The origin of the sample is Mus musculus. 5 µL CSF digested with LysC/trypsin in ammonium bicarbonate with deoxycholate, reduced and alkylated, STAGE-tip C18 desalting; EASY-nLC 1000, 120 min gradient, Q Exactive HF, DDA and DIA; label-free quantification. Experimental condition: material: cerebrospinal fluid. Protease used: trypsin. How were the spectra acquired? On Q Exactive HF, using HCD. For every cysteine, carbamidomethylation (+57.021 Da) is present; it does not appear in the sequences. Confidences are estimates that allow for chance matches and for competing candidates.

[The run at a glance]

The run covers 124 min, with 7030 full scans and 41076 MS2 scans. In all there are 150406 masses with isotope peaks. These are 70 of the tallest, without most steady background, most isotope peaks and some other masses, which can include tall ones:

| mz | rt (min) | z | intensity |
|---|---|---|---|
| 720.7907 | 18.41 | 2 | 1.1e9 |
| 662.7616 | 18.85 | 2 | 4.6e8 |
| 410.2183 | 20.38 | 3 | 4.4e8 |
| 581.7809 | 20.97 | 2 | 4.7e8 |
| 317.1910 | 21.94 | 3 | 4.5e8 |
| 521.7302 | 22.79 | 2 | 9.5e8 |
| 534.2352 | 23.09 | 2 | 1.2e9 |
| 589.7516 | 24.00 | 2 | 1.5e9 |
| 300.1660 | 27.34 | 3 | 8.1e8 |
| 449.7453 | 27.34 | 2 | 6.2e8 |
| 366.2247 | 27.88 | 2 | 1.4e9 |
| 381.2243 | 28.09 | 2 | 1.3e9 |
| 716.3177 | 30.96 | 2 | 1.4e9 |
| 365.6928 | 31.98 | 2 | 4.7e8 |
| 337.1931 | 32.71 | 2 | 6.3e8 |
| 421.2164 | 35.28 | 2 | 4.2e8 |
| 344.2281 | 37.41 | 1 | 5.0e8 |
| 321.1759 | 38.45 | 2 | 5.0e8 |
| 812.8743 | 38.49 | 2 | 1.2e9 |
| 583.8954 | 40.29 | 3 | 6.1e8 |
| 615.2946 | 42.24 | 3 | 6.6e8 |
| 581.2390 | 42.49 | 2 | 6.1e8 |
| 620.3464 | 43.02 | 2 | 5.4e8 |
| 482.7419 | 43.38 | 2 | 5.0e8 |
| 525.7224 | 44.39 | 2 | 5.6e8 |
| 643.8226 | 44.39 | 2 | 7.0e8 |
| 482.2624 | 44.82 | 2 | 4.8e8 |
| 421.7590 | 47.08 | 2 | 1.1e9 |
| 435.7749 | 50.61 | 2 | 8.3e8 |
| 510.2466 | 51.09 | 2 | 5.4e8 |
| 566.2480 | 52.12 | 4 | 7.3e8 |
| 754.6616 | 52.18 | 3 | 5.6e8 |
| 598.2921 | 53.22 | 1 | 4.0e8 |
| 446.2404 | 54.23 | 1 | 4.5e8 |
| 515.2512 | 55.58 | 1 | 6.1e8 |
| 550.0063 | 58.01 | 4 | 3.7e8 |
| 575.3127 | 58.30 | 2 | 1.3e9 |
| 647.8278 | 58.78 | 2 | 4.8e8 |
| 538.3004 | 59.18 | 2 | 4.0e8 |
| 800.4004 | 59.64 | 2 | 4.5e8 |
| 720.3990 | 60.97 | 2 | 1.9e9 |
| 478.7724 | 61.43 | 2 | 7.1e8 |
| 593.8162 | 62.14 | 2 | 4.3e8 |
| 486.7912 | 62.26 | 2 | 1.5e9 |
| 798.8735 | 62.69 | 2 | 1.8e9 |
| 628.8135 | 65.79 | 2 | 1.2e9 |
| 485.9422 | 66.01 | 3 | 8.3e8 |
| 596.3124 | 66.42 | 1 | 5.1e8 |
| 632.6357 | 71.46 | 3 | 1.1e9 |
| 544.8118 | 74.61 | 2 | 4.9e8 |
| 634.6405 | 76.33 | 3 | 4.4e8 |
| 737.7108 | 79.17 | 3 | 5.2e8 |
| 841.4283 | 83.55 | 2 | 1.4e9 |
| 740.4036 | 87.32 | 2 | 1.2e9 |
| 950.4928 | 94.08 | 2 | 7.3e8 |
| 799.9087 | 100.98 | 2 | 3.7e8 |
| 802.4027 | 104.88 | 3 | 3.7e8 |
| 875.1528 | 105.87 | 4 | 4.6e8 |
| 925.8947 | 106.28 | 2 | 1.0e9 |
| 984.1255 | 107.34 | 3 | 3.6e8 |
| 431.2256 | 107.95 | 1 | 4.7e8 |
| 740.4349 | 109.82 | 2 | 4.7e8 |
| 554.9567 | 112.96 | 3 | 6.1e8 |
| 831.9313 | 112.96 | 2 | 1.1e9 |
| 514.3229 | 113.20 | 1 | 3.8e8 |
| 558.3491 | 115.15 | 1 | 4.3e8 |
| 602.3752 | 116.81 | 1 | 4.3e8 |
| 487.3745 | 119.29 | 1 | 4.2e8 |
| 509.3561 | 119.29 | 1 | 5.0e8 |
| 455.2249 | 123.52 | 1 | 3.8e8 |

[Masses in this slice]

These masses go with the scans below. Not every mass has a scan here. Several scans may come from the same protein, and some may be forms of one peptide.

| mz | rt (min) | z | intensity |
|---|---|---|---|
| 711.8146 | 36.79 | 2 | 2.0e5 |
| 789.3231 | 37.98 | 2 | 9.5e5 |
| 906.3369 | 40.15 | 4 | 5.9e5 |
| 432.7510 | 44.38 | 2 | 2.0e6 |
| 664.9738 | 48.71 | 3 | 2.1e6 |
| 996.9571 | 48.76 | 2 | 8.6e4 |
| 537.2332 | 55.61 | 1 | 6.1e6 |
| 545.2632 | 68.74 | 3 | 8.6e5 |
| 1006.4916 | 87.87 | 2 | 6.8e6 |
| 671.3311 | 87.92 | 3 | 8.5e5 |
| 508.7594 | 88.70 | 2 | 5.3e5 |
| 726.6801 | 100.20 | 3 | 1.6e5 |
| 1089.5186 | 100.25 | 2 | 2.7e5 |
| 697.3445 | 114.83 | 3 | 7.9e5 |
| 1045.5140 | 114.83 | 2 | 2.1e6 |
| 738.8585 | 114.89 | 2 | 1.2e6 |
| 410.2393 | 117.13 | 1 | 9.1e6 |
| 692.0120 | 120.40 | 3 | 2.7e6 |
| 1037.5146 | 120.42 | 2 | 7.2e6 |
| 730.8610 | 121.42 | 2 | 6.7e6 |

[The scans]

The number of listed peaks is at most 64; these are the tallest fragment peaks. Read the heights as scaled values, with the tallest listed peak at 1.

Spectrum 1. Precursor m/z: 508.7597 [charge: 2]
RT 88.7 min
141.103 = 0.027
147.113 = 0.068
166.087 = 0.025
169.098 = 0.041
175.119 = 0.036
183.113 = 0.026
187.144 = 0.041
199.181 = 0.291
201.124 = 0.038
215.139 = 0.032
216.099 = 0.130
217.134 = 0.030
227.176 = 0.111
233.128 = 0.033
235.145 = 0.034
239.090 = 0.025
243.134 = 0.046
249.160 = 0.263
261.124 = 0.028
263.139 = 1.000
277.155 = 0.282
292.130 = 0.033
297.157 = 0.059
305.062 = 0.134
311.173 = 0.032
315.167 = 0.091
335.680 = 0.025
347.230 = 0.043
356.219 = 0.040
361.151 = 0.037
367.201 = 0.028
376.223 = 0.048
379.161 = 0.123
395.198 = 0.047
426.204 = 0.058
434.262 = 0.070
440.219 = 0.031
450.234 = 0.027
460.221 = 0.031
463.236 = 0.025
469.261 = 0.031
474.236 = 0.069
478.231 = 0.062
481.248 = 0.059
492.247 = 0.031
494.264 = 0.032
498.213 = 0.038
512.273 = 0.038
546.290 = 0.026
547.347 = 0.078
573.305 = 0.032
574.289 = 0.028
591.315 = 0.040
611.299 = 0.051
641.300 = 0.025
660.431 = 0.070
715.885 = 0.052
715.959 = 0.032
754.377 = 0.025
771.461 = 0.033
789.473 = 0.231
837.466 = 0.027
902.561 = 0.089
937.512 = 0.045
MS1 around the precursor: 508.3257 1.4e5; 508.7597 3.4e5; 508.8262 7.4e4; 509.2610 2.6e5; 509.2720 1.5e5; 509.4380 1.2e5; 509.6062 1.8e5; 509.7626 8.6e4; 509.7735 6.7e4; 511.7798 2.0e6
Peptide: IYVSQYPF
Chance of being right: 98%
From: Fibulin-5 (Fbln5, Q9WVH9)
Explained peaks:
  166.087 y1+
  249.160 a2+
  263.139 y2+
  277.155 b2+
  297.157 int. VSQ-H2O
  315.167 int. VSQ
  361.151 int. SQY-H2O
  376.223 b3+
  379.161 int. SQY
  426.204 y3+
  478.231 int. YVSQ
  573.305 b5-H2O+
  574.289 b5-NH3+
  591.315 b5+
  641.300 y5+
  754.377 b6+
Probable second peptide in the scan: ILEIISSLK/2 at m/z 508.33, with y1+ 147.113, b2+ 227.176, y3+ 347.230, b3+ 356.219, y4+ 434.262, y5+ 547.347, y6+ 660.431, y7+ 789.473, y8+ 902.561

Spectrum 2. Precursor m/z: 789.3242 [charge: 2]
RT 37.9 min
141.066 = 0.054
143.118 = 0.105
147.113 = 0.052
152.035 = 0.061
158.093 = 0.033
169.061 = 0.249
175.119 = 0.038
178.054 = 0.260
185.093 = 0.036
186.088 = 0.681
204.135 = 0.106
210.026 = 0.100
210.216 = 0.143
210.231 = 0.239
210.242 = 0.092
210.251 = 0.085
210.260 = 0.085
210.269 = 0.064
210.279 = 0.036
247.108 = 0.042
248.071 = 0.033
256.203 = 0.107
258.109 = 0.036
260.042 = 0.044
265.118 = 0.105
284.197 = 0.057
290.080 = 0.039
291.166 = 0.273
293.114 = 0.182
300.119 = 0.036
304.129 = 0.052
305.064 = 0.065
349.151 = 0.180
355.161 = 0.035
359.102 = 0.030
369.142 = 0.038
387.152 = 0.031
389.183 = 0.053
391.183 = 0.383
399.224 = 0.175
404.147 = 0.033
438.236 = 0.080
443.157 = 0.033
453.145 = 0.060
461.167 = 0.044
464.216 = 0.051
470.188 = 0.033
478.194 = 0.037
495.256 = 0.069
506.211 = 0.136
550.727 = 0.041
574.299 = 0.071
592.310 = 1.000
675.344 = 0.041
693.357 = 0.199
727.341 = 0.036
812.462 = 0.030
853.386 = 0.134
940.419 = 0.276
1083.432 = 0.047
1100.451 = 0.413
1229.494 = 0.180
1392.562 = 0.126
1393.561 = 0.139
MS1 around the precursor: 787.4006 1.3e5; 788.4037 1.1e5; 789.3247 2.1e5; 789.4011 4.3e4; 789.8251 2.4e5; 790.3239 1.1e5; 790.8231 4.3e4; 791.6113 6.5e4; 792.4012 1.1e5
Peptide: GQYECSCTPGFSGK
Chance of being right: 99%
From: Protein delta homolog 1 (Dlk1, Q09163)
Explained peaks:
  147.113 y1+
  158.093 a2+
  169.061 b2-NH3+
  186.088 b2+
  204.135 y2+
  248.071 int. CS
  265.118 int. YE-CO
  290.080 int. EC
  291.166 y3+
  293.114 int. YE
  349.151 b3+
  389.183 int. PGFS
  438.236 y4+
  453.145 int. YEC
  461.167 b4-NH3+
  478.194 b4+
  495.256 y5+
  550.727 y10++
  574.299 y6-H2O+
  592.310 y6+
  675.344 y7-H2O+
  693.357 y7+
  853.386 y8+
  940.419 y9+
  1083.432 y10-NH3+
  1100.451 y10+
  1229.494 y11+
  1392.562 y12+
  1393.561 y12+ isotope

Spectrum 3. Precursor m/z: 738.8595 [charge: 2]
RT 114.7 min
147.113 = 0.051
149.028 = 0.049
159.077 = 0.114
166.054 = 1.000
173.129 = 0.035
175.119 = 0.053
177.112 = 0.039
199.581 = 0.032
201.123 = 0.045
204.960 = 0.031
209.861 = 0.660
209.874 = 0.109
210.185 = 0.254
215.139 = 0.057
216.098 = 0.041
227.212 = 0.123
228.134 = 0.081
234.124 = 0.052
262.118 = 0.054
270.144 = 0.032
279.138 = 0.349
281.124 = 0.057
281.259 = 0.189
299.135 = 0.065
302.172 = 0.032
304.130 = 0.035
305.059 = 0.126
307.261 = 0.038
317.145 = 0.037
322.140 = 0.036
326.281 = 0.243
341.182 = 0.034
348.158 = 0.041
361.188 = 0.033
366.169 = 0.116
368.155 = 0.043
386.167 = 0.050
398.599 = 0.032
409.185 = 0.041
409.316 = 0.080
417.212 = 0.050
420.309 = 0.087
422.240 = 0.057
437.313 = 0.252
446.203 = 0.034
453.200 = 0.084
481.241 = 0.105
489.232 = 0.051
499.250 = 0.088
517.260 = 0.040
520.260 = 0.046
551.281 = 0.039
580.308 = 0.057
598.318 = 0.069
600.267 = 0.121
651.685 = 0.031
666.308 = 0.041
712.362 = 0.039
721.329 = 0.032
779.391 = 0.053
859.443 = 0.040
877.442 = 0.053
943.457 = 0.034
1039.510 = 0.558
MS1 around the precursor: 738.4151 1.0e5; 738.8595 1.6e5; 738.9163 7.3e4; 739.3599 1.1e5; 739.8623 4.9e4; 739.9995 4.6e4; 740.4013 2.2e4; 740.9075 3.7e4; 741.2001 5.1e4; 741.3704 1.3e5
Peptide: SAGTSLVNFFSSLM(ox)
Chance of being right: 99%
From: Apolipoprotein A-II (Apoa2, P09813)
Explained peaks:
  159.077 b2+
  166.054 y1+
  215.139 y2-CH4SO+
  216.098 b3+
  279.138 y2+
  299.135 b4-H2O+
  302.172 y3-CH4SO+
  304.130 int. FSS-H2O
  317.145 b4+
  322.140 int. FSS
  348.158 y3-H2O+
  361.188 int. VNF
  366.169 y3+
  386.167 b5-H2O+
  409.185 int. NFF
  453.200 y4+
  499.250 b6-H2O+
  517.260 b6+
  598.318 b7-H2O+
  600.267 y5+
  712.362 b8-H2O+
  877.442 b9+

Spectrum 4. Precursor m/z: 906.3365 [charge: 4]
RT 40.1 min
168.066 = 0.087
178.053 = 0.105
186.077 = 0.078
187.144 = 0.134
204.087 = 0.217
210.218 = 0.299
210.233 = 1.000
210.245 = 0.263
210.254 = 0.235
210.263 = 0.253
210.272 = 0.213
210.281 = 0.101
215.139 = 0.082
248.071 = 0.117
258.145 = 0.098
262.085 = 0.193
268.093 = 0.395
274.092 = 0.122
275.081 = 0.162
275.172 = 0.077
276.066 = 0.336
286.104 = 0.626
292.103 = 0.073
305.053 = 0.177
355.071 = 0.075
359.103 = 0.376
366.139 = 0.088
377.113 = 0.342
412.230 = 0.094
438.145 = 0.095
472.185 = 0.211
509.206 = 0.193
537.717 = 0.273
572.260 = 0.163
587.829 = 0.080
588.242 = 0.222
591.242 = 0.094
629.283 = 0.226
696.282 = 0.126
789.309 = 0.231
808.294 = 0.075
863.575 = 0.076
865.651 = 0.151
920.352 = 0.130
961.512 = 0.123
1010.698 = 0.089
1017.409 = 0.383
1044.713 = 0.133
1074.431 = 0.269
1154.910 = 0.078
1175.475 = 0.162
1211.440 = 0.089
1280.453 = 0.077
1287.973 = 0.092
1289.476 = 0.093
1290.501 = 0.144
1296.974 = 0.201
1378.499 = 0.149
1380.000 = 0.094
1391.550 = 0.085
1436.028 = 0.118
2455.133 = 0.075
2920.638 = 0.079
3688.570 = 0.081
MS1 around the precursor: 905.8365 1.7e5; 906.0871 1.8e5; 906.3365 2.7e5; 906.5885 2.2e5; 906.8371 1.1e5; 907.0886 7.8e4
Peptide: DCTLTCNYGNGGCQHSCEDTDTGPMCGCHQK selected as M+2
Chance of being right: 90%
Other candidates: DCTLTCN(deam)YGNGGCQHSCEDTDTGPMCGCHQK selected as M+1 (5%)
Deamidation and a 13C precursor both add about 1 Da.
From: Signal peptide, CUB and EGF-like domain-containing protein 1 (Scube1, Q6NZL8)
Explained peaks for the leading candidate:
  187.144 int. TL-CO
  215.139 int. TL
  248.071 a2+
  258.145 y2-NH3+
  262.085 int. CT
  275.081 int. CN
  275.172 y2+
  276.066 b2+
  359.103 b3-H2O+
  377.113 b3+
  412.230 y3+
  438.145 int. CNY
  472.185 b4-H2O+
  509.206 y8++
  537.717 y9++
  572.260 y4+
  588.242 y10++
  591.242 b5+
  629.283 y5+
  696.282 y12++
  789.309 y6+
  920.352 y7+
  1010.698 y26+++
  1017.409 y8+
  1074.431 y9+
  1175.475 y10+
  1211.440 y21++
  1287.973 y23-H2O++
  1290.501 y11+
  1296.974 y23++
  1378.499 y24++
  1391.550 y12+

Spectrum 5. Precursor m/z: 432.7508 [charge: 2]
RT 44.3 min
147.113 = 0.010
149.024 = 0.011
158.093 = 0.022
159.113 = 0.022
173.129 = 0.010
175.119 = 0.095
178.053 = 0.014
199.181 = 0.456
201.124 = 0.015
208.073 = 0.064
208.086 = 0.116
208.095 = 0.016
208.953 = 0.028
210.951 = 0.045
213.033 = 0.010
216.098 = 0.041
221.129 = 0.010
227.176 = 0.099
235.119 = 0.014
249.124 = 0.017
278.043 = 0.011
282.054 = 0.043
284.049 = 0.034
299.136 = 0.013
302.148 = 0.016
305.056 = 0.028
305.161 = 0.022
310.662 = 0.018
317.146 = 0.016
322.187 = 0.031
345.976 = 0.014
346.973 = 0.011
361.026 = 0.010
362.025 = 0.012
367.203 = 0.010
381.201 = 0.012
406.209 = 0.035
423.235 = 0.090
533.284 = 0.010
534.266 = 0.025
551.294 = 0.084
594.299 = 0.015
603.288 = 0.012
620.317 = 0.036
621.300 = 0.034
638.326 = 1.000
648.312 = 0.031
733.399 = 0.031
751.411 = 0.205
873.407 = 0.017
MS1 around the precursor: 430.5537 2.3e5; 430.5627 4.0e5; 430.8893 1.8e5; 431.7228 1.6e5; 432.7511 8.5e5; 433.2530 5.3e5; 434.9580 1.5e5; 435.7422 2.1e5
Peptide: LLSQTFR
Chance of being right: 99%
From: Neurexophilin-1 (Nxph1, Q61200)
Explained peaks:
  158.093 y1-NH3+
  173.129 int. LS-CO
  175.119 y1+
  199.181 a2+
  201.124 int. LS
  216.098 int. SQ
  221.129 int. TF-CO
  227.176 b2+
  249.124 int. TF
  299.136 int. SQT-H2O
  305.161 y2-NH3+
  310.662 y5-H2O++
  317.146 int. SQT
  322.187 y2+
  367.203 y6-H2O++
  406.209 y3-NH3+
  423.235 y3+
  533.284 y4-H2O+
  534.266 y4-NH3+
  551.294 y4+
  620.317 y5-H2O+
  621.300 y5-NH3+
  638.326 y5+
  733.399 y6-H2O+
  751.411 y6+

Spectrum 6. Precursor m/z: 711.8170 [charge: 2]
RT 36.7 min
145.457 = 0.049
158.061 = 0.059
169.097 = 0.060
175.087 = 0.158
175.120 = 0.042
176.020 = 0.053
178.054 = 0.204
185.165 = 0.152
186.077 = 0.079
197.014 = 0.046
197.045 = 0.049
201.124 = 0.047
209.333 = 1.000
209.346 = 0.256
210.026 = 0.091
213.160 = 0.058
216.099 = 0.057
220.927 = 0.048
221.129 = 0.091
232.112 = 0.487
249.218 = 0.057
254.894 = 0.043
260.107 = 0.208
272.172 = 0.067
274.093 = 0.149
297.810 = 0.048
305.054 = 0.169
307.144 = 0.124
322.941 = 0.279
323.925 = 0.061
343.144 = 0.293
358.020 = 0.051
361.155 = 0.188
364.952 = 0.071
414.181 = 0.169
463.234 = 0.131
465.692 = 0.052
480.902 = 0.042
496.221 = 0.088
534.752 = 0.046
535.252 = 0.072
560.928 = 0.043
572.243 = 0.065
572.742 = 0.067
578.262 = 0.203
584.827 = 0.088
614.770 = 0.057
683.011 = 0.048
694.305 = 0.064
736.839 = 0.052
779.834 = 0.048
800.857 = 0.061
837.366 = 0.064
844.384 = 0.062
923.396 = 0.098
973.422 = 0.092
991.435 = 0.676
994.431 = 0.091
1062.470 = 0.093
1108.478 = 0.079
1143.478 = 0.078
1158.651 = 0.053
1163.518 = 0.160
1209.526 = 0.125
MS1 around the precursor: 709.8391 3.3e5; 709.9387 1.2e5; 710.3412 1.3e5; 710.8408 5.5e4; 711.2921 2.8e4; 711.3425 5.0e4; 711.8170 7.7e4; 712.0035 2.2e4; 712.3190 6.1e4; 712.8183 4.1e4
Peptide: CVTAPGCVN(deam)GVCK
Chance of being right: 99%
From: Protein delta homolog 1 (Dlk1, Q09163)
Explained peaks:
  232.112 a2+
  260.107 b2+
  307.144 y2+
  343.144 b3-H2O+
  361.155 b3+
  414.181 b4-H2O+
  463.234 y4+
  496.221 y9++
  578.262 y5+
  837.366 y7+
  991.435 y9+
  1062.470 y10+
  1163.518 y11+

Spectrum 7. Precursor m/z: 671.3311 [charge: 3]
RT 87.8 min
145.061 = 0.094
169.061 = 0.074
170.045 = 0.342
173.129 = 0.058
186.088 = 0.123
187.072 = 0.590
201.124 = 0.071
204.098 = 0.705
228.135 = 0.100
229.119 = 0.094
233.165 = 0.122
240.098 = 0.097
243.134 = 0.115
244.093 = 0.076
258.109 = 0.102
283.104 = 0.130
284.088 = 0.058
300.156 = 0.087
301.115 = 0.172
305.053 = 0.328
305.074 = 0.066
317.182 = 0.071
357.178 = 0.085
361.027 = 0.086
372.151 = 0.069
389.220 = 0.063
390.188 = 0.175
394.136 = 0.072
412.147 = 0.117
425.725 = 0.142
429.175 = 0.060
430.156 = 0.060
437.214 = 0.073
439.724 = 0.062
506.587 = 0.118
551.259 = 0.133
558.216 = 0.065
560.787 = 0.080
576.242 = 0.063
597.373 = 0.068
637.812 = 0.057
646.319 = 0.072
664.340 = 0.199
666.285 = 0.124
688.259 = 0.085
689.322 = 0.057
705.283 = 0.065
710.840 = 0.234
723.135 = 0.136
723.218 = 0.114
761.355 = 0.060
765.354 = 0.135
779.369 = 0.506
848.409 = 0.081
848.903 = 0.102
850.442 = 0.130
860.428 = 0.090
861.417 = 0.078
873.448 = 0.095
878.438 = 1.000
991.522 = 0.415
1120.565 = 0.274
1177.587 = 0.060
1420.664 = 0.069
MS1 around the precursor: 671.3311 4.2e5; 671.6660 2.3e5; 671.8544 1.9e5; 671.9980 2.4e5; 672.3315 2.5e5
Peptide: LGEHNIDVLEGNEQFINA
Chance of being right: 99%
From: Trypsin (P00761, Sus scrofa), a common contaminant
Explained peaks:
  186.088 y2-H2O+
  187.072 y2-NH3+
  201.124 int. ID-CO
  204.098 y2+
  228.135 int. NI
  229.119 int. ID
  240.098 int. EQ-H2O
  243.134 int. LE
  244.093 int. NE
  258.109 int. EQ
  283.104 int. EGN-H2O
  300.156 b3+
  301.115 int. EGN
  317.182 y3+
  372.151 int. NEQ
  389.220 int. QFI
  390.188 b7++
  429.175 int. GNEQ
  430.156 int. EGNE
  437.214 b4+
  439.724 b8++
  551.259 b5+
  560.787 b10++
  646.319 b12++
  664.340 b6+
  710.840 b13++
  761.355 b7-H2O+
  779.369 b7+
  848.409 b15++
  848.903 b15++ isotope
  850.442 a8+
  860.428 b8-H2O+
  861.417 b8-NH3+
  878.438 b8+
  991.522 b9+
  1120.565 b10+
  1177.587 b11+
  1420.664 b13+

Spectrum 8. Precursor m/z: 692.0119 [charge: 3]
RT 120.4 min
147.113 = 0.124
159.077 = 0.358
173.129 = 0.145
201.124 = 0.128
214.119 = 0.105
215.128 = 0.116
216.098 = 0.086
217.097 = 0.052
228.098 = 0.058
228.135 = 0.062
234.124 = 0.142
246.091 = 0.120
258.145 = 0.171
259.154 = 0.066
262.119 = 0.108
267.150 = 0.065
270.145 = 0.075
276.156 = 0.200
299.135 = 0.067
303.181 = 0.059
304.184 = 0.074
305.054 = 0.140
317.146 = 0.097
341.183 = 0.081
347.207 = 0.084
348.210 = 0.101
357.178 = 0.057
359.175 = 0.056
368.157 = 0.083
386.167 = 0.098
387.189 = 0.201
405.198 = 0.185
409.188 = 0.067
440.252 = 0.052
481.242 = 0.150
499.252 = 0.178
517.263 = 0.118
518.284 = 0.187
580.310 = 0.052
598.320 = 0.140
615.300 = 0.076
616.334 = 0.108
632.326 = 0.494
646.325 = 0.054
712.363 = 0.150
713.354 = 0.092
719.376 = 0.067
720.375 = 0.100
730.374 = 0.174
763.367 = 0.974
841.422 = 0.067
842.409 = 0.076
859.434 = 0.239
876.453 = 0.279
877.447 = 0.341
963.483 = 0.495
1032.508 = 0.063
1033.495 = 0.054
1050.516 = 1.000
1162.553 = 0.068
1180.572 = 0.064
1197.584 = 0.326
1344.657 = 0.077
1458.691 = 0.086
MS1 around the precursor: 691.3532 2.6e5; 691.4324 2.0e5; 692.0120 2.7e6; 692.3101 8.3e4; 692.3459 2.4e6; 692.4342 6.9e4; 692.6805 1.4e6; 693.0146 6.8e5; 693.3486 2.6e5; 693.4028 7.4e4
Relative to scan 3, the neutral mass is about 597.31 Da heavier. Shared peaks include that scan's b2+, b3+, b4+, b6+ and b9+. Moved by the same mass: scan 3's y1+ to 763.367 (y6+ here), y2+ to 876.453 (y7+ here), y3+ to 963.483 (y8+ here), y4+ to 1050.516 (y9+ here), y5+ to 1197.584 (y10+ here).
Peptide: SAGTSLVNFFSSLMNLEEK
Chance of being right: 99%
From: Apolipoprotein A-II (Apoa2, P09813)
Explained peaks:
  147.113 y1+
  159.077 b2+
  173.129 int. SL-CO
  201.124 int. SL
  214.119 int. VN
  216.098 b3+
  228.135 int. NL
  234.124 int. NF-CO
  246.091 int. MN
  258.145 y2-H2O+
  262.119 int. NF
  276.156 y2+
  299.135 b4-H2O+
  317.146 b4+
  357.178 int. NLE
  359.175 int. LMN
  386.167 b5-H2O+
  387.189 y3-H2O+
  405.198 y3+
  409.188 int. NFF
  499.252 b6-H2O+
  517.263 b6+
  518.284 y4+
  598.320 b7-H2O+
  615.300 y5-NH3+
  616.334 b7+
  632.326 y5+
  712.363 b8-H2O+
  713.354 b8-NH3+
  730.374 b8+
  763.367 y6+
  859.434 b9-H2O+
  876.453 y7+
  877.447 b9+
  963.483 y8+
  1032.508 y9-H2O+
  1033.495 y9-NH3+
  1050.516 y9+
  1180.572 b12-H2O+
  1197.584 y10+
  1344.657 y11+
  1458.691 y12+

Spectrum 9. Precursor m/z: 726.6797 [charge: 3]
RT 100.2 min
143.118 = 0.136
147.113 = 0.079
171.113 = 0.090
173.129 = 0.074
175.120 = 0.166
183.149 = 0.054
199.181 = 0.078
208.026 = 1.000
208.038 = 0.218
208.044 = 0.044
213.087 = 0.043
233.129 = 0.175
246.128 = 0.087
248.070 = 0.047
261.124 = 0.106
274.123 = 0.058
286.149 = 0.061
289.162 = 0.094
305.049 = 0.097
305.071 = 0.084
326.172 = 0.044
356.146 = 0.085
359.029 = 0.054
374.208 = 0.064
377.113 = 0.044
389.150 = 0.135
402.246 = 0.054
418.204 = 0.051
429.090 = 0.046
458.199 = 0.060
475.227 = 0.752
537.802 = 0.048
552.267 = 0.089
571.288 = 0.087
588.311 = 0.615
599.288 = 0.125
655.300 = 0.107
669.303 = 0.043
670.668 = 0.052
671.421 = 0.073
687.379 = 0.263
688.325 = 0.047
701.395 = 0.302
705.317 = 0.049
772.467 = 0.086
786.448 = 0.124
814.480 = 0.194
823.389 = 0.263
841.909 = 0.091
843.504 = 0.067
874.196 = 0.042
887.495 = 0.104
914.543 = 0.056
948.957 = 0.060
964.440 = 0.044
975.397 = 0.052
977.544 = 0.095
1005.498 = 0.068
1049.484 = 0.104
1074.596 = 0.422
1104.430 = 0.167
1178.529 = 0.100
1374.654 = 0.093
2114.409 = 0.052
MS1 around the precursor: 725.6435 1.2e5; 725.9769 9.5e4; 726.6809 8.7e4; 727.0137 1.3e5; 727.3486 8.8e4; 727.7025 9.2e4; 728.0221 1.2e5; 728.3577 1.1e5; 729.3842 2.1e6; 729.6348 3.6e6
Peptide: CIDPISCEEPYLLIGENR
Chance of being right: 99%
From: Fibulin-5 (Fbln5, Q9WVH9)
Explained peaks:
  143.118 int. IG-CO
  171.113 int. IG
  175.120 y1+
  213.087 int. DP
  233.129 int. PY-CO
  246.128 a2+
  248.070 int. SC
  261.124 int. PY
  274.123 b2+
  286.149 y5-NH3++
  289.162 y2+
  326.172 int. IDP
  356.146 int. EEP
  374.208 int. PYL
  377.113 int. SCE
  389.150 b3+
  418.204 y3+
  458.199 y4-NH3+
  475.227 y4+
  537.802 y9++
  571.288 y5-NH3+
  588.311 y5+
  599.288 b5+
  701.395 y6+
  814.480 y7+
  975.397 b8+
  977.544 y8+
  1074.596 y9+
  1104.430 b9+

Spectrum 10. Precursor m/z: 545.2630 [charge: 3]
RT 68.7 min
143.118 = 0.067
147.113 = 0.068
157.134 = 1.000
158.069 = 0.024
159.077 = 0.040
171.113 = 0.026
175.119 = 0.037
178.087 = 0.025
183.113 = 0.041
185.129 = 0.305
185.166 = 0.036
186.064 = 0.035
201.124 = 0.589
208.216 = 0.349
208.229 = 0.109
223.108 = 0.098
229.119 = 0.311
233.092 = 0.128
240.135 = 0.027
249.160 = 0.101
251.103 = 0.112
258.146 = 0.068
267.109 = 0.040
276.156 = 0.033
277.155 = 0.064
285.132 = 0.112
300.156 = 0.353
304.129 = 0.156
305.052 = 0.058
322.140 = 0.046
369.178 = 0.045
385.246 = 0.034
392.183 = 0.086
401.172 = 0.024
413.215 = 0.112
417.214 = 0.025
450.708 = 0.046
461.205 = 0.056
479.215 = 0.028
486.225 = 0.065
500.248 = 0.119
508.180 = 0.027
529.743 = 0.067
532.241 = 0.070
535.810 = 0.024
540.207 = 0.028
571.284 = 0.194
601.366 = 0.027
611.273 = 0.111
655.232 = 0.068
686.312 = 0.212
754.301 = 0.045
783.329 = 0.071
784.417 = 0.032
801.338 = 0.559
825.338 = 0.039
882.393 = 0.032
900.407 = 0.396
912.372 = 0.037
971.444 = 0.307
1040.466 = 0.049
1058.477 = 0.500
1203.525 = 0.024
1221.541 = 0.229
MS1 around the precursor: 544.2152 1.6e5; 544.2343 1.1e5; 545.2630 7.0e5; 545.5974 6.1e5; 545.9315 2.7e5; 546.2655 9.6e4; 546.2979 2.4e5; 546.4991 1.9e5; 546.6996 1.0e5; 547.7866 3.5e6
Peptide: ALDIYSAVDDASHEK
Chance of being right: 99%
From: Isoform Short of Cocaine- and amphetamine-regulated transcript protein (Cartpt, P56388-2) (or a close relative)
Explained peaks:
  143.118 int. AV-CO
  147.113 y1+
  157.134 a2+
  159.077 int. SA
  171.113 int. AV
  185.129 b2+
  201.124 int. LD-CO
  223.108 int. YS-CO
  229.119 int. LD
  233.092 int. YS-H2O
  249.160 int. IY-CO
  251.103 int. YS
  258.146 y2-H2O+
  267.109 int. HE
  276.156 y2+
  277.155 int. IY
  300.156 b3+
  304.129 int. YSA-H2O
  322.140 int. YSA
  392.183 int. DIY
  401.172 y7++
  413.215 y3+
  450.708 y8++
  479.215 int. DIYS
  486.225 y9++
  500.248 y4+
  529.743 y10++
  571.284 y5+
  611.273 y11++
  686.312 y6+
  783.329 y7-H2O+
  801.338 y7+
  882.393 y8-H2O+
  900.407 y8+
  971.444 y9+
  1040.466 y10-H2O+
  1058.477 y10+
  1203.525 y11-H2O+

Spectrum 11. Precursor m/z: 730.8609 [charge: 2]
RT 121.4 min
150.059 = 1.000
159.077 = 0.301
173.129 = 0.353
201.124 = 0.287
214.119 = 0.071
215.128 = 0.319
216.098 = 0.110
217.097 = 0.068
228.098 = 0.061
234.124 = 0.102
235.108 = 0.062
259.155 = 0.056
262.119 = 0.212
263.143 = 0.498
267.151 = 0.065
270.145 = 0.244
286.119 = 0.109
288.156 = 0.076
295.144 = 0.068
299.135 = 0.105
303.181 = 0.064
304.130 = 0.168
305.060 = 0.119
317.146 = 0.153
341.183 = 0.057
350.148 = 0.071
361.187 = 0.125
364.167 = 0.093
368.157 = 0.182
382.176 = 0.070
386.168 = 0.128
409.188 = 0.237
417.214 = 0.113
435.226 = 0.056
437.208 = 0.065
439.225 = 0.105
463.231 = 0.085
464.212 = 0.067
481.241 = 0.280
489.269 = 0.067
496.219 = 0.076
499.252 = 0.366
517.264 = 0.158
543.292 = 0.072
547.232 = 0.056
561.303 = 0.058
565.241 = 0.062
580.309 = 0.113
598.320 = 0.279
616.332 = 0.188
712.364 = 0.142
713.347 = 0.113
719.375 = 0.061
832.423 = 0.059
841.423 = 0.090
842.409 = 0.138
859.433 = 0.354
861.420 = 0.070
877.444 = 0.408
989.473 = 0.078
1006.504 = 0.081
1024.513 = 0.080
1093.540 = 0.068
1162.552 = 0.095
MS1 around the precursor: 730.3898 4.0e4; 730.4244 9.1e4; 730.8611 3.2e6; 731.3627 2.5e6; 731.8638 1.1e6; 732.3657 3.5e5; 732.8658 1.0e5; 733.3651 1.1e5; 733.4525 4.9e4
Compared with scan 3, this peptide measures about 16.00 Da lighter. Recurring here: that scan's b2+, b3+, b4+, b6+ and b9+. Moved by the same mass: scan 3's y1+ to 150.059, y2+ to 263.143, y4+ to 437.208.
Peptide: SAGTSLVNFFSSLM
Chance of being right: 99%
From: Apolipoprotein A-II (Apoa2, P09813)
Explained peaks:
  150.059 y1+
  159.077 b2+
  173.129 int. SL-CO
  201.124 int. SL
  214.119 int. VN
  216.098 b3+
  217.097 int. FS-H2O
  234.124 int. NF-CO
  235.108 int. FS
  262.119 int. NF
  263.143 y2+
  267.151 int. FF-CO
  270.145 int. SSL-H2O
  288.156 int. SSL
  295.144 int. FF
  299.135 b4-H2O+
  317.146 b4+
  361.187 int. VNF
  364.167 int. FFS-H2O
  382.176 int. FFS
  386.168 b5-H2O+
  409.188 int. NFF
  435.226 int. FSSL
  437.208 y4+
  489.269 a6+
  496.219 int. NFFS
  499.252 b6-H2O+
  517.264 b6+
  598.320 b7-H2O+
  616.332 b7+
  712.364 b8-H2O+
  713.347 b8-NH3+
  859.433 b9-H2O+
  877.444 b9+
  1006.504 b10-H2O+
  1024.513 b10+
  1093.540 b11-H2O+

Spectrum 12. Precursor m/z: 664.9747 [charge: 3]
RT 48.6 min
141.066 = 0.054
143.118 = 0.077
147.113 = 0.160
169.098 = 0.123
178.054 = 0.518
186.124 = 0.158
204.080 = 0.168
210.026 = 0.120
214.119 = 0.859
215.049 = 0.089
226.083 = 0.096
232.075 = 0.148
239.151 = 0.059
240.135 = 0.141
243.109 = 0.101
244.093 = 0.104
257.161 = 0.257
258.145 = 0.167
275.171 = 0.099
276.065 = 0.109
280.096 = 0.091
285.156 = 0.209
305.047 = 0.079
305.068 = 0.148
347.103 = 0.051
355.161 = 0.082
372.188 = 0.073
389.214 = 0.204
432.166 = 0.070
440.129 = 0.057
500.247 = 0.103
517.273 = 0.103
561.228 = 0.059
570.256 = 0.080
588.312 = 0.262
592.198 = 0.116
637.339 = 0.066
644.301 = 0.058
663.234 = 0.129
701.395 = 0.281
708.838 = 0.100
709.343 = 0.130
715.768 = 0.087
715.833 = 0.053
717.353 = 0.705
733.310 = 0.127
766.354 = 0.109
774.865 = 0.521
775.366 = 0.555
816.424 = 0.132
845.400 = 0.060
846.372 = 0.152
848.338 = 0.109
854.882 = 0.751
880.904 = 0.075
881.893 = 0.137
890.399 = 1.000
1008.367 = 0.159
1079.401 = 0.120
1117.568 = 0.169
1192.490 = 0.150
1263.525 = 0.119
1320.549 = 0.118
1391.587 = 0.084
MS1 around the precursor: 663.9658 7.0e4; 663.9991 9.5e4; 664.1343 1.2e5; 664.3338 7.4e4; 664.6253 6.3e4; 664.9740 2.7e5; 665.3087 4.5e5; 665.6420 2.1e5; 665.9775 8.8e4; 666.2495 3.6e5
Peptide: GGVACDCRPGFDLAQNQK
Chance of being right: 99%
From: Signal peptide, CUB and EGF-like domain-containing protein 1 (Scube1, Q6NZL8)
Explained peaks:
  147.113 y1+
  186.124 a3+
  204.080 int. AC-CO
  214.119 b3+
  232.075 int. AC
  243.109 int. QN
  257.161 y2-H2O+
  258.145 y2-NH3+
  275.171 y2+
  276.065 int. CD
  285.156 b4+
  347.103 int. ACD
  372.188 y3-NH3+
  389.214 y3+
  432.166 int. DCR
  500.247 y4-NH3+
  517.273 y4+
  588.312 y5+
  592.198 int. CDCR
  637.339 y11++
  701.395 y6+
  708.838 y12-NH3++
  709.343 y12-NH3++ isotope
  717.353 y12++
  766.354 y13-NH3++
  774.865 y13++
  775.366 y13++ isotope
  816.424 y7+
  846.372 y14-NH3++
  854.882 y14++
  881.893 y15-NH3++
  890.399 y15++
  1117.568 y10+

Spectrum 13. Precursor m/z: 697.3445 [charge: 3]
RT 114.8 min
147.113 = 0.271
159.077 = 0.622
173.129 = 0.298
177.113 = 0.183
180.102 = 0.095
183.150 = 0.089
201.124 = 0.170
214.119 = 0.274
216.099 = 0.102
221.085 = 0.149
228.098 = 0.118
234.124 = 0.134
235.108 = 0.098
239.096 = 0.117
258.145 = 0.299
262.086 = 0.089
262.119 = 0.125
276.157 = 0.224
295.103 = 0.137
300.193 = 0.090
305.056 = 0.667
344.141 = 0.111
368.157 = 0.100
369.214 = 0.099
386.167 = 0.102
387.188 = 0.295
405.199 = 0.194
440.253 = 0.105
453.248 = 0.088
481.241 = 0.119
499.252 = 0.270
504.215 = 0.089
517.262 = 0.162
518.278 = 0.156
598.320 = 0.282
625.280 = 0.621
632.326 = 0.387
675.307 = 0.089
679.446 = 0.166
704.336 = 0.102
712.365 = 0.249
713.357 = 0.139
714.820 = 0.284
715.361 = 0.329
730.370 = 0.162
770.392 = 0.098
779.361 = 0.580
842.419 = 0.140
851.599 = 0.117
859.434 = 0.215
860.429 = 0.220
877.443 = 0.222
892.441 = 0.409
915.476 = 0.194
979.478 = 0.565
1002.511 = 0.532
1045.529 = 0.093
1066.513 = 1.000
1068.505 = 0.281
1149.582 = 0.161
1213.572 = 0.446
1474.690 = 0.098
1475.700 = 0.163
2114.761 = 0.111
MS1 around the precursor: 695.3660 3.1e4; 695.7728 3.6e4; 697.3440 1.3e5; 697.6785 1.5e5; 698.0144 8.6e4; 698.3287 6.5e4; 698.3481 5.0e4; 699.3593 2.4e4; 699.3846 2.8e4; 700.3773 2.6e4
Compared with scan 8, this peptide measures about 16.00 Da heavier. Recurring here: scan 8's b6+, b8+, b9+, y1+, y2+, y3+, y4+ and y5+. Shifted by that mass: scan 8's y6+ to 779.361, y7+ to 892.441, y8+ to 979.478, y9+ to 1066.513, y10+ to 1213.572.
Peptide: SAGTSLVNFFSSLM(ox)NLEEK
Chance of being right: 99%
From: Apolipoprotein A-II (Apoa2, P09813)
Explained peaks:
  147.113 y1+
  159.077 b2+
  173.129 int. SL-CO
  201.124 int. SL
  214.119 int. VN
  216.099 b3+
  234.124 int. NF-CO
  235.108 int. FS
  258.145 y2-H2O+
  262.086 int. M(ox)N
  262.119 int. NF
  276.157 y2+
  300.193 int. SLV
  386.167 b5-H2O+
  387.188 y3-H2O+
  405.199 y3+
  481.241 y8-H2O++
  499.252 b6-H2O+
  504.215 int. M(ox)NLE
  517.262 b6+
  518.278 y4+
  598.320 b7-H2O+
  632.326 y5+
  712.365 b8-H2O+
  715.361 y6-CH4SO+
  730.370 b8+
  779.361 y6+
  859.434 b9-H2O+
  877.443 b9+
  892.441 y7+
  915.476 y8-CH4SO+
  979.478 y8+
  1002.511 y9-CH4SO+
  1066.513 y9+
  1149.582 y10-CH4SO+
  1213.572 y10+
  1474.690 y12+
  1475.700 y12+ isotope

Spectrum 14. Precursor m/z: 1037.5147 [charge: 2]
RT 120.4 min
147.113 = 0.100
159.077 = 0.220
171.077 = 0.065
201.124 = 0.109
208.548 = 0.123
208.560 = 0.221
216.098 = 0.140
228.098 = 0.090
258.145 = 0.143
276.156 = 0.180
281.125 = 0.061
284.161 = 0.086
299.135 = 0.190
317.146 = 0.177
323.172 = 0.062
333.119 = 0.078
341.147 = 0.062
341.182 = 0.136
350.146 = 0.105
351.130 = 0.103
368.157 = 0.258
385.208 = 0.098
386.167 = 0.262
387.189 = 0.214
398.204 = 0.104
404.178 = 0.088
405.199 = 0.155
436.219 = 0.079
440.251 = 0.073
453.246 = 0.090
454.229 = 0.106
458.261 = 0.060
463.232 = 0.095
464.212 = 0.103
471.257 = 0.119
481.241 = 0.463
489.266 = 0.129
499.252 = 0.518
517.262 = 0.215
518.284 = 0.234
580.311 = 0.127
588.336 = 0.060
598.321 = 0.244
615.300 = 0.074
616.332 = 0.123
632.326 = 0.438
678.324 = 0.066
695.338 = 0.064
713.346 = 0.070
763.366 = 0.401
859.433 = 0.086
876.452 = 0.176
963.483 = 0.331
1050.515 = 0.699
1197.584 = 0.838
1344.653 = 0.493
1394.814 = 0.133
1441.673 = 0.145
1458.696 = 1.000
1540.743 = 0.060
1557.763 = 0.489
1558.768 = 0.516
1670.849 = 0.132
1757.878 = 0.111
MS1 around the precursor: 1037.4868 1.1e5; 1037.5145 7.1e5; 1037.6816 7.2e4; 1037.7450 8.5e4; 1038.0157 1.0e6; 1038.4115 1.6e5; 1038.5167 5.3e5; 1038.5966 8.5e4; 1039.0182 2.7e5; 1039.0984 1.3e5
The same neutral mass as scan 8, at another charge and at about the same time. Recurring here: scan 8's y5+, y6+, y7+, y8+, y9+, y10+, y11+ and y12+.
Peptide: SAGTSLVNFFSSLMNLEEK
Chance of being right: 99%
From: Apolipoprotein A-II (Apoa2, P09813)
Explained peaks:
  147.113 y1+
  159.077 b2+
  201.124 int. SL
  216.098 b3+
  258.145 y2-H2O+
  276.156 y2+
  299.135 b4-H2O+
  317.146 b4+
  386.167 b5-H2O+
  387.189 y3-H2O+
  404.178 b5+
  405.199 y3+
  489.266 a6+
  499.252 b6-H2O+
  517.262 b6+
  518.284 y4+
  588.336 a7+
  598.321 b7-H2O+
  615.300 y5-NH3+
  616.332 b7+
  632.326 y5+
  713.346 b8-NH3+
  763.366 y6+
  859.433 b9-H2O+
  876.452 y7+
  963.483 y8+
  1050.515 y9+
  1197.584 y10+
  1344.653 y11+
  1441.673 y12-NH3+
  1458.696 y12+
  1540.743 y13-NH3+
  1557.763 y13+
  1558.768 y13+ isotope
  1670.849 y14+
  1757.878 y15+

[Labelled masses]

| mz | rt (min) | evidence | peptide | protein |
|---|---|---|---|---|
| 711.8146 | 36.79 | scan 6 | CVTAPGCVN(deam)GVCK | Dlk1 |
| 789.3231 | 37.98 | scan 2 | GQYECSCTPGFSGK | Dlk1 |
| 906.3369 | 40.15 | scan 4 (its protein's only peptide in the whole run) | DCTLTCNYGNGGCQHSCEDTDTGPMCGCHQK selected as M+2 | Scube1 (rests on one peptide) |
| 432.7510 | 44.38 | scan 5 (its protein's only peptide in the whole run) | LLSQTFR | Nxph1 (rests on one peptide) |
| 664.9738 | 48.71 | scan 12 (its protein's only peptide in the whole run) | GGVACDCRPGFDLAQNQK | Scube1 (rests on one peptide) |
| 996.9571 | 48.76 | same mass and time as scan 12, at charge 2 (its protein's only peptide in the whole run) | GGVACDCRPGFDLAQNQK | Scube1 (rests on one peptide) |
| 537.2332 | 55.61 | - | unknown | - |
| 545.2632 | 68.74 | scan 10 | ALDIYSAVDDASHEK | Cartpt (or a close relative) |
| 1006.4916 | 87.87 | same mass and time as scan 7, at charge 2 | LGEHNIDVLEGNEQFINA | Trypsin (P00761) of Sus scrofa, a contaminant |
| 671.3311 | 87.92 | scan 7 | LGEHNIDVLEGNEQFINA | Trypsin (P00761) of Sus scrofa, a contaminant |
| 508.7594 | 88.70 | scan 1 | IYVSQYPF | Fbln5 |
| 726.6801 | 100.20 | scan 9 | CIDPISCEEPYLLIGENR | Fbln5 |
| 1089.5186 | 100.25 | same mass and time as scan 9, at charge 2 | CIDPISCEEPYLLIGENR | Fbln5 |
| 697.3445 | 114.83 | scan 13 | SAGTSLVNFFSSLM(ox)NLEEK | Apoa2 |
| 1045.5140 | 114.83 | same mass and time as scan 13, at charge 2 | SAGTSLVNFFSSLM(ox)NLEEK | Apoa2 |
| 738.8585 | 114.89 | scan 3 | SAGTSLVNFFSSLM(ox) | Apoa2 |
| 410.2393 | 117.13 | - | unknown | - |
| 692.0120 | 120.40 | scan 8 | SAGTSLVNFFSSLMNLEEK | Apoa2 |
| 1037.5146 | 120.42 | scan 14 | SAGTSLVNFFSSLMNLEEK | Apoa2 |
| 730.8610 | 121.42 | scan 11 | SAGTSLVNFFSSLM | Apoa2 |

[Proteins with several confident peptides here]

- Scans 1 and 9: 2 peptides of Fibulin-5 (Fbln5, Q9WVH9). These scans cover residues 314-331 and 441-448 of its 448 residues.
- Scans 2 and 6: 2 peptides of Protein delta homolog 1 (Dlk1, Q09163). These scans cover residues 57-69 and 109-122 of its 385 residues.
- Scans 3, 8, 11, 13 and 14: 2 peptides of Apolipoprotein A-II (Apoa2, P09813). These scans cover residues 78-96 of its 102 residues.
- Scans 4 and 12: 2 peptides of Signal peptide, CUB and EGF-like domain-containing protein 1 (Scube1, Q6NZL8). These scans cover residues 183-231 of its 1018 residues.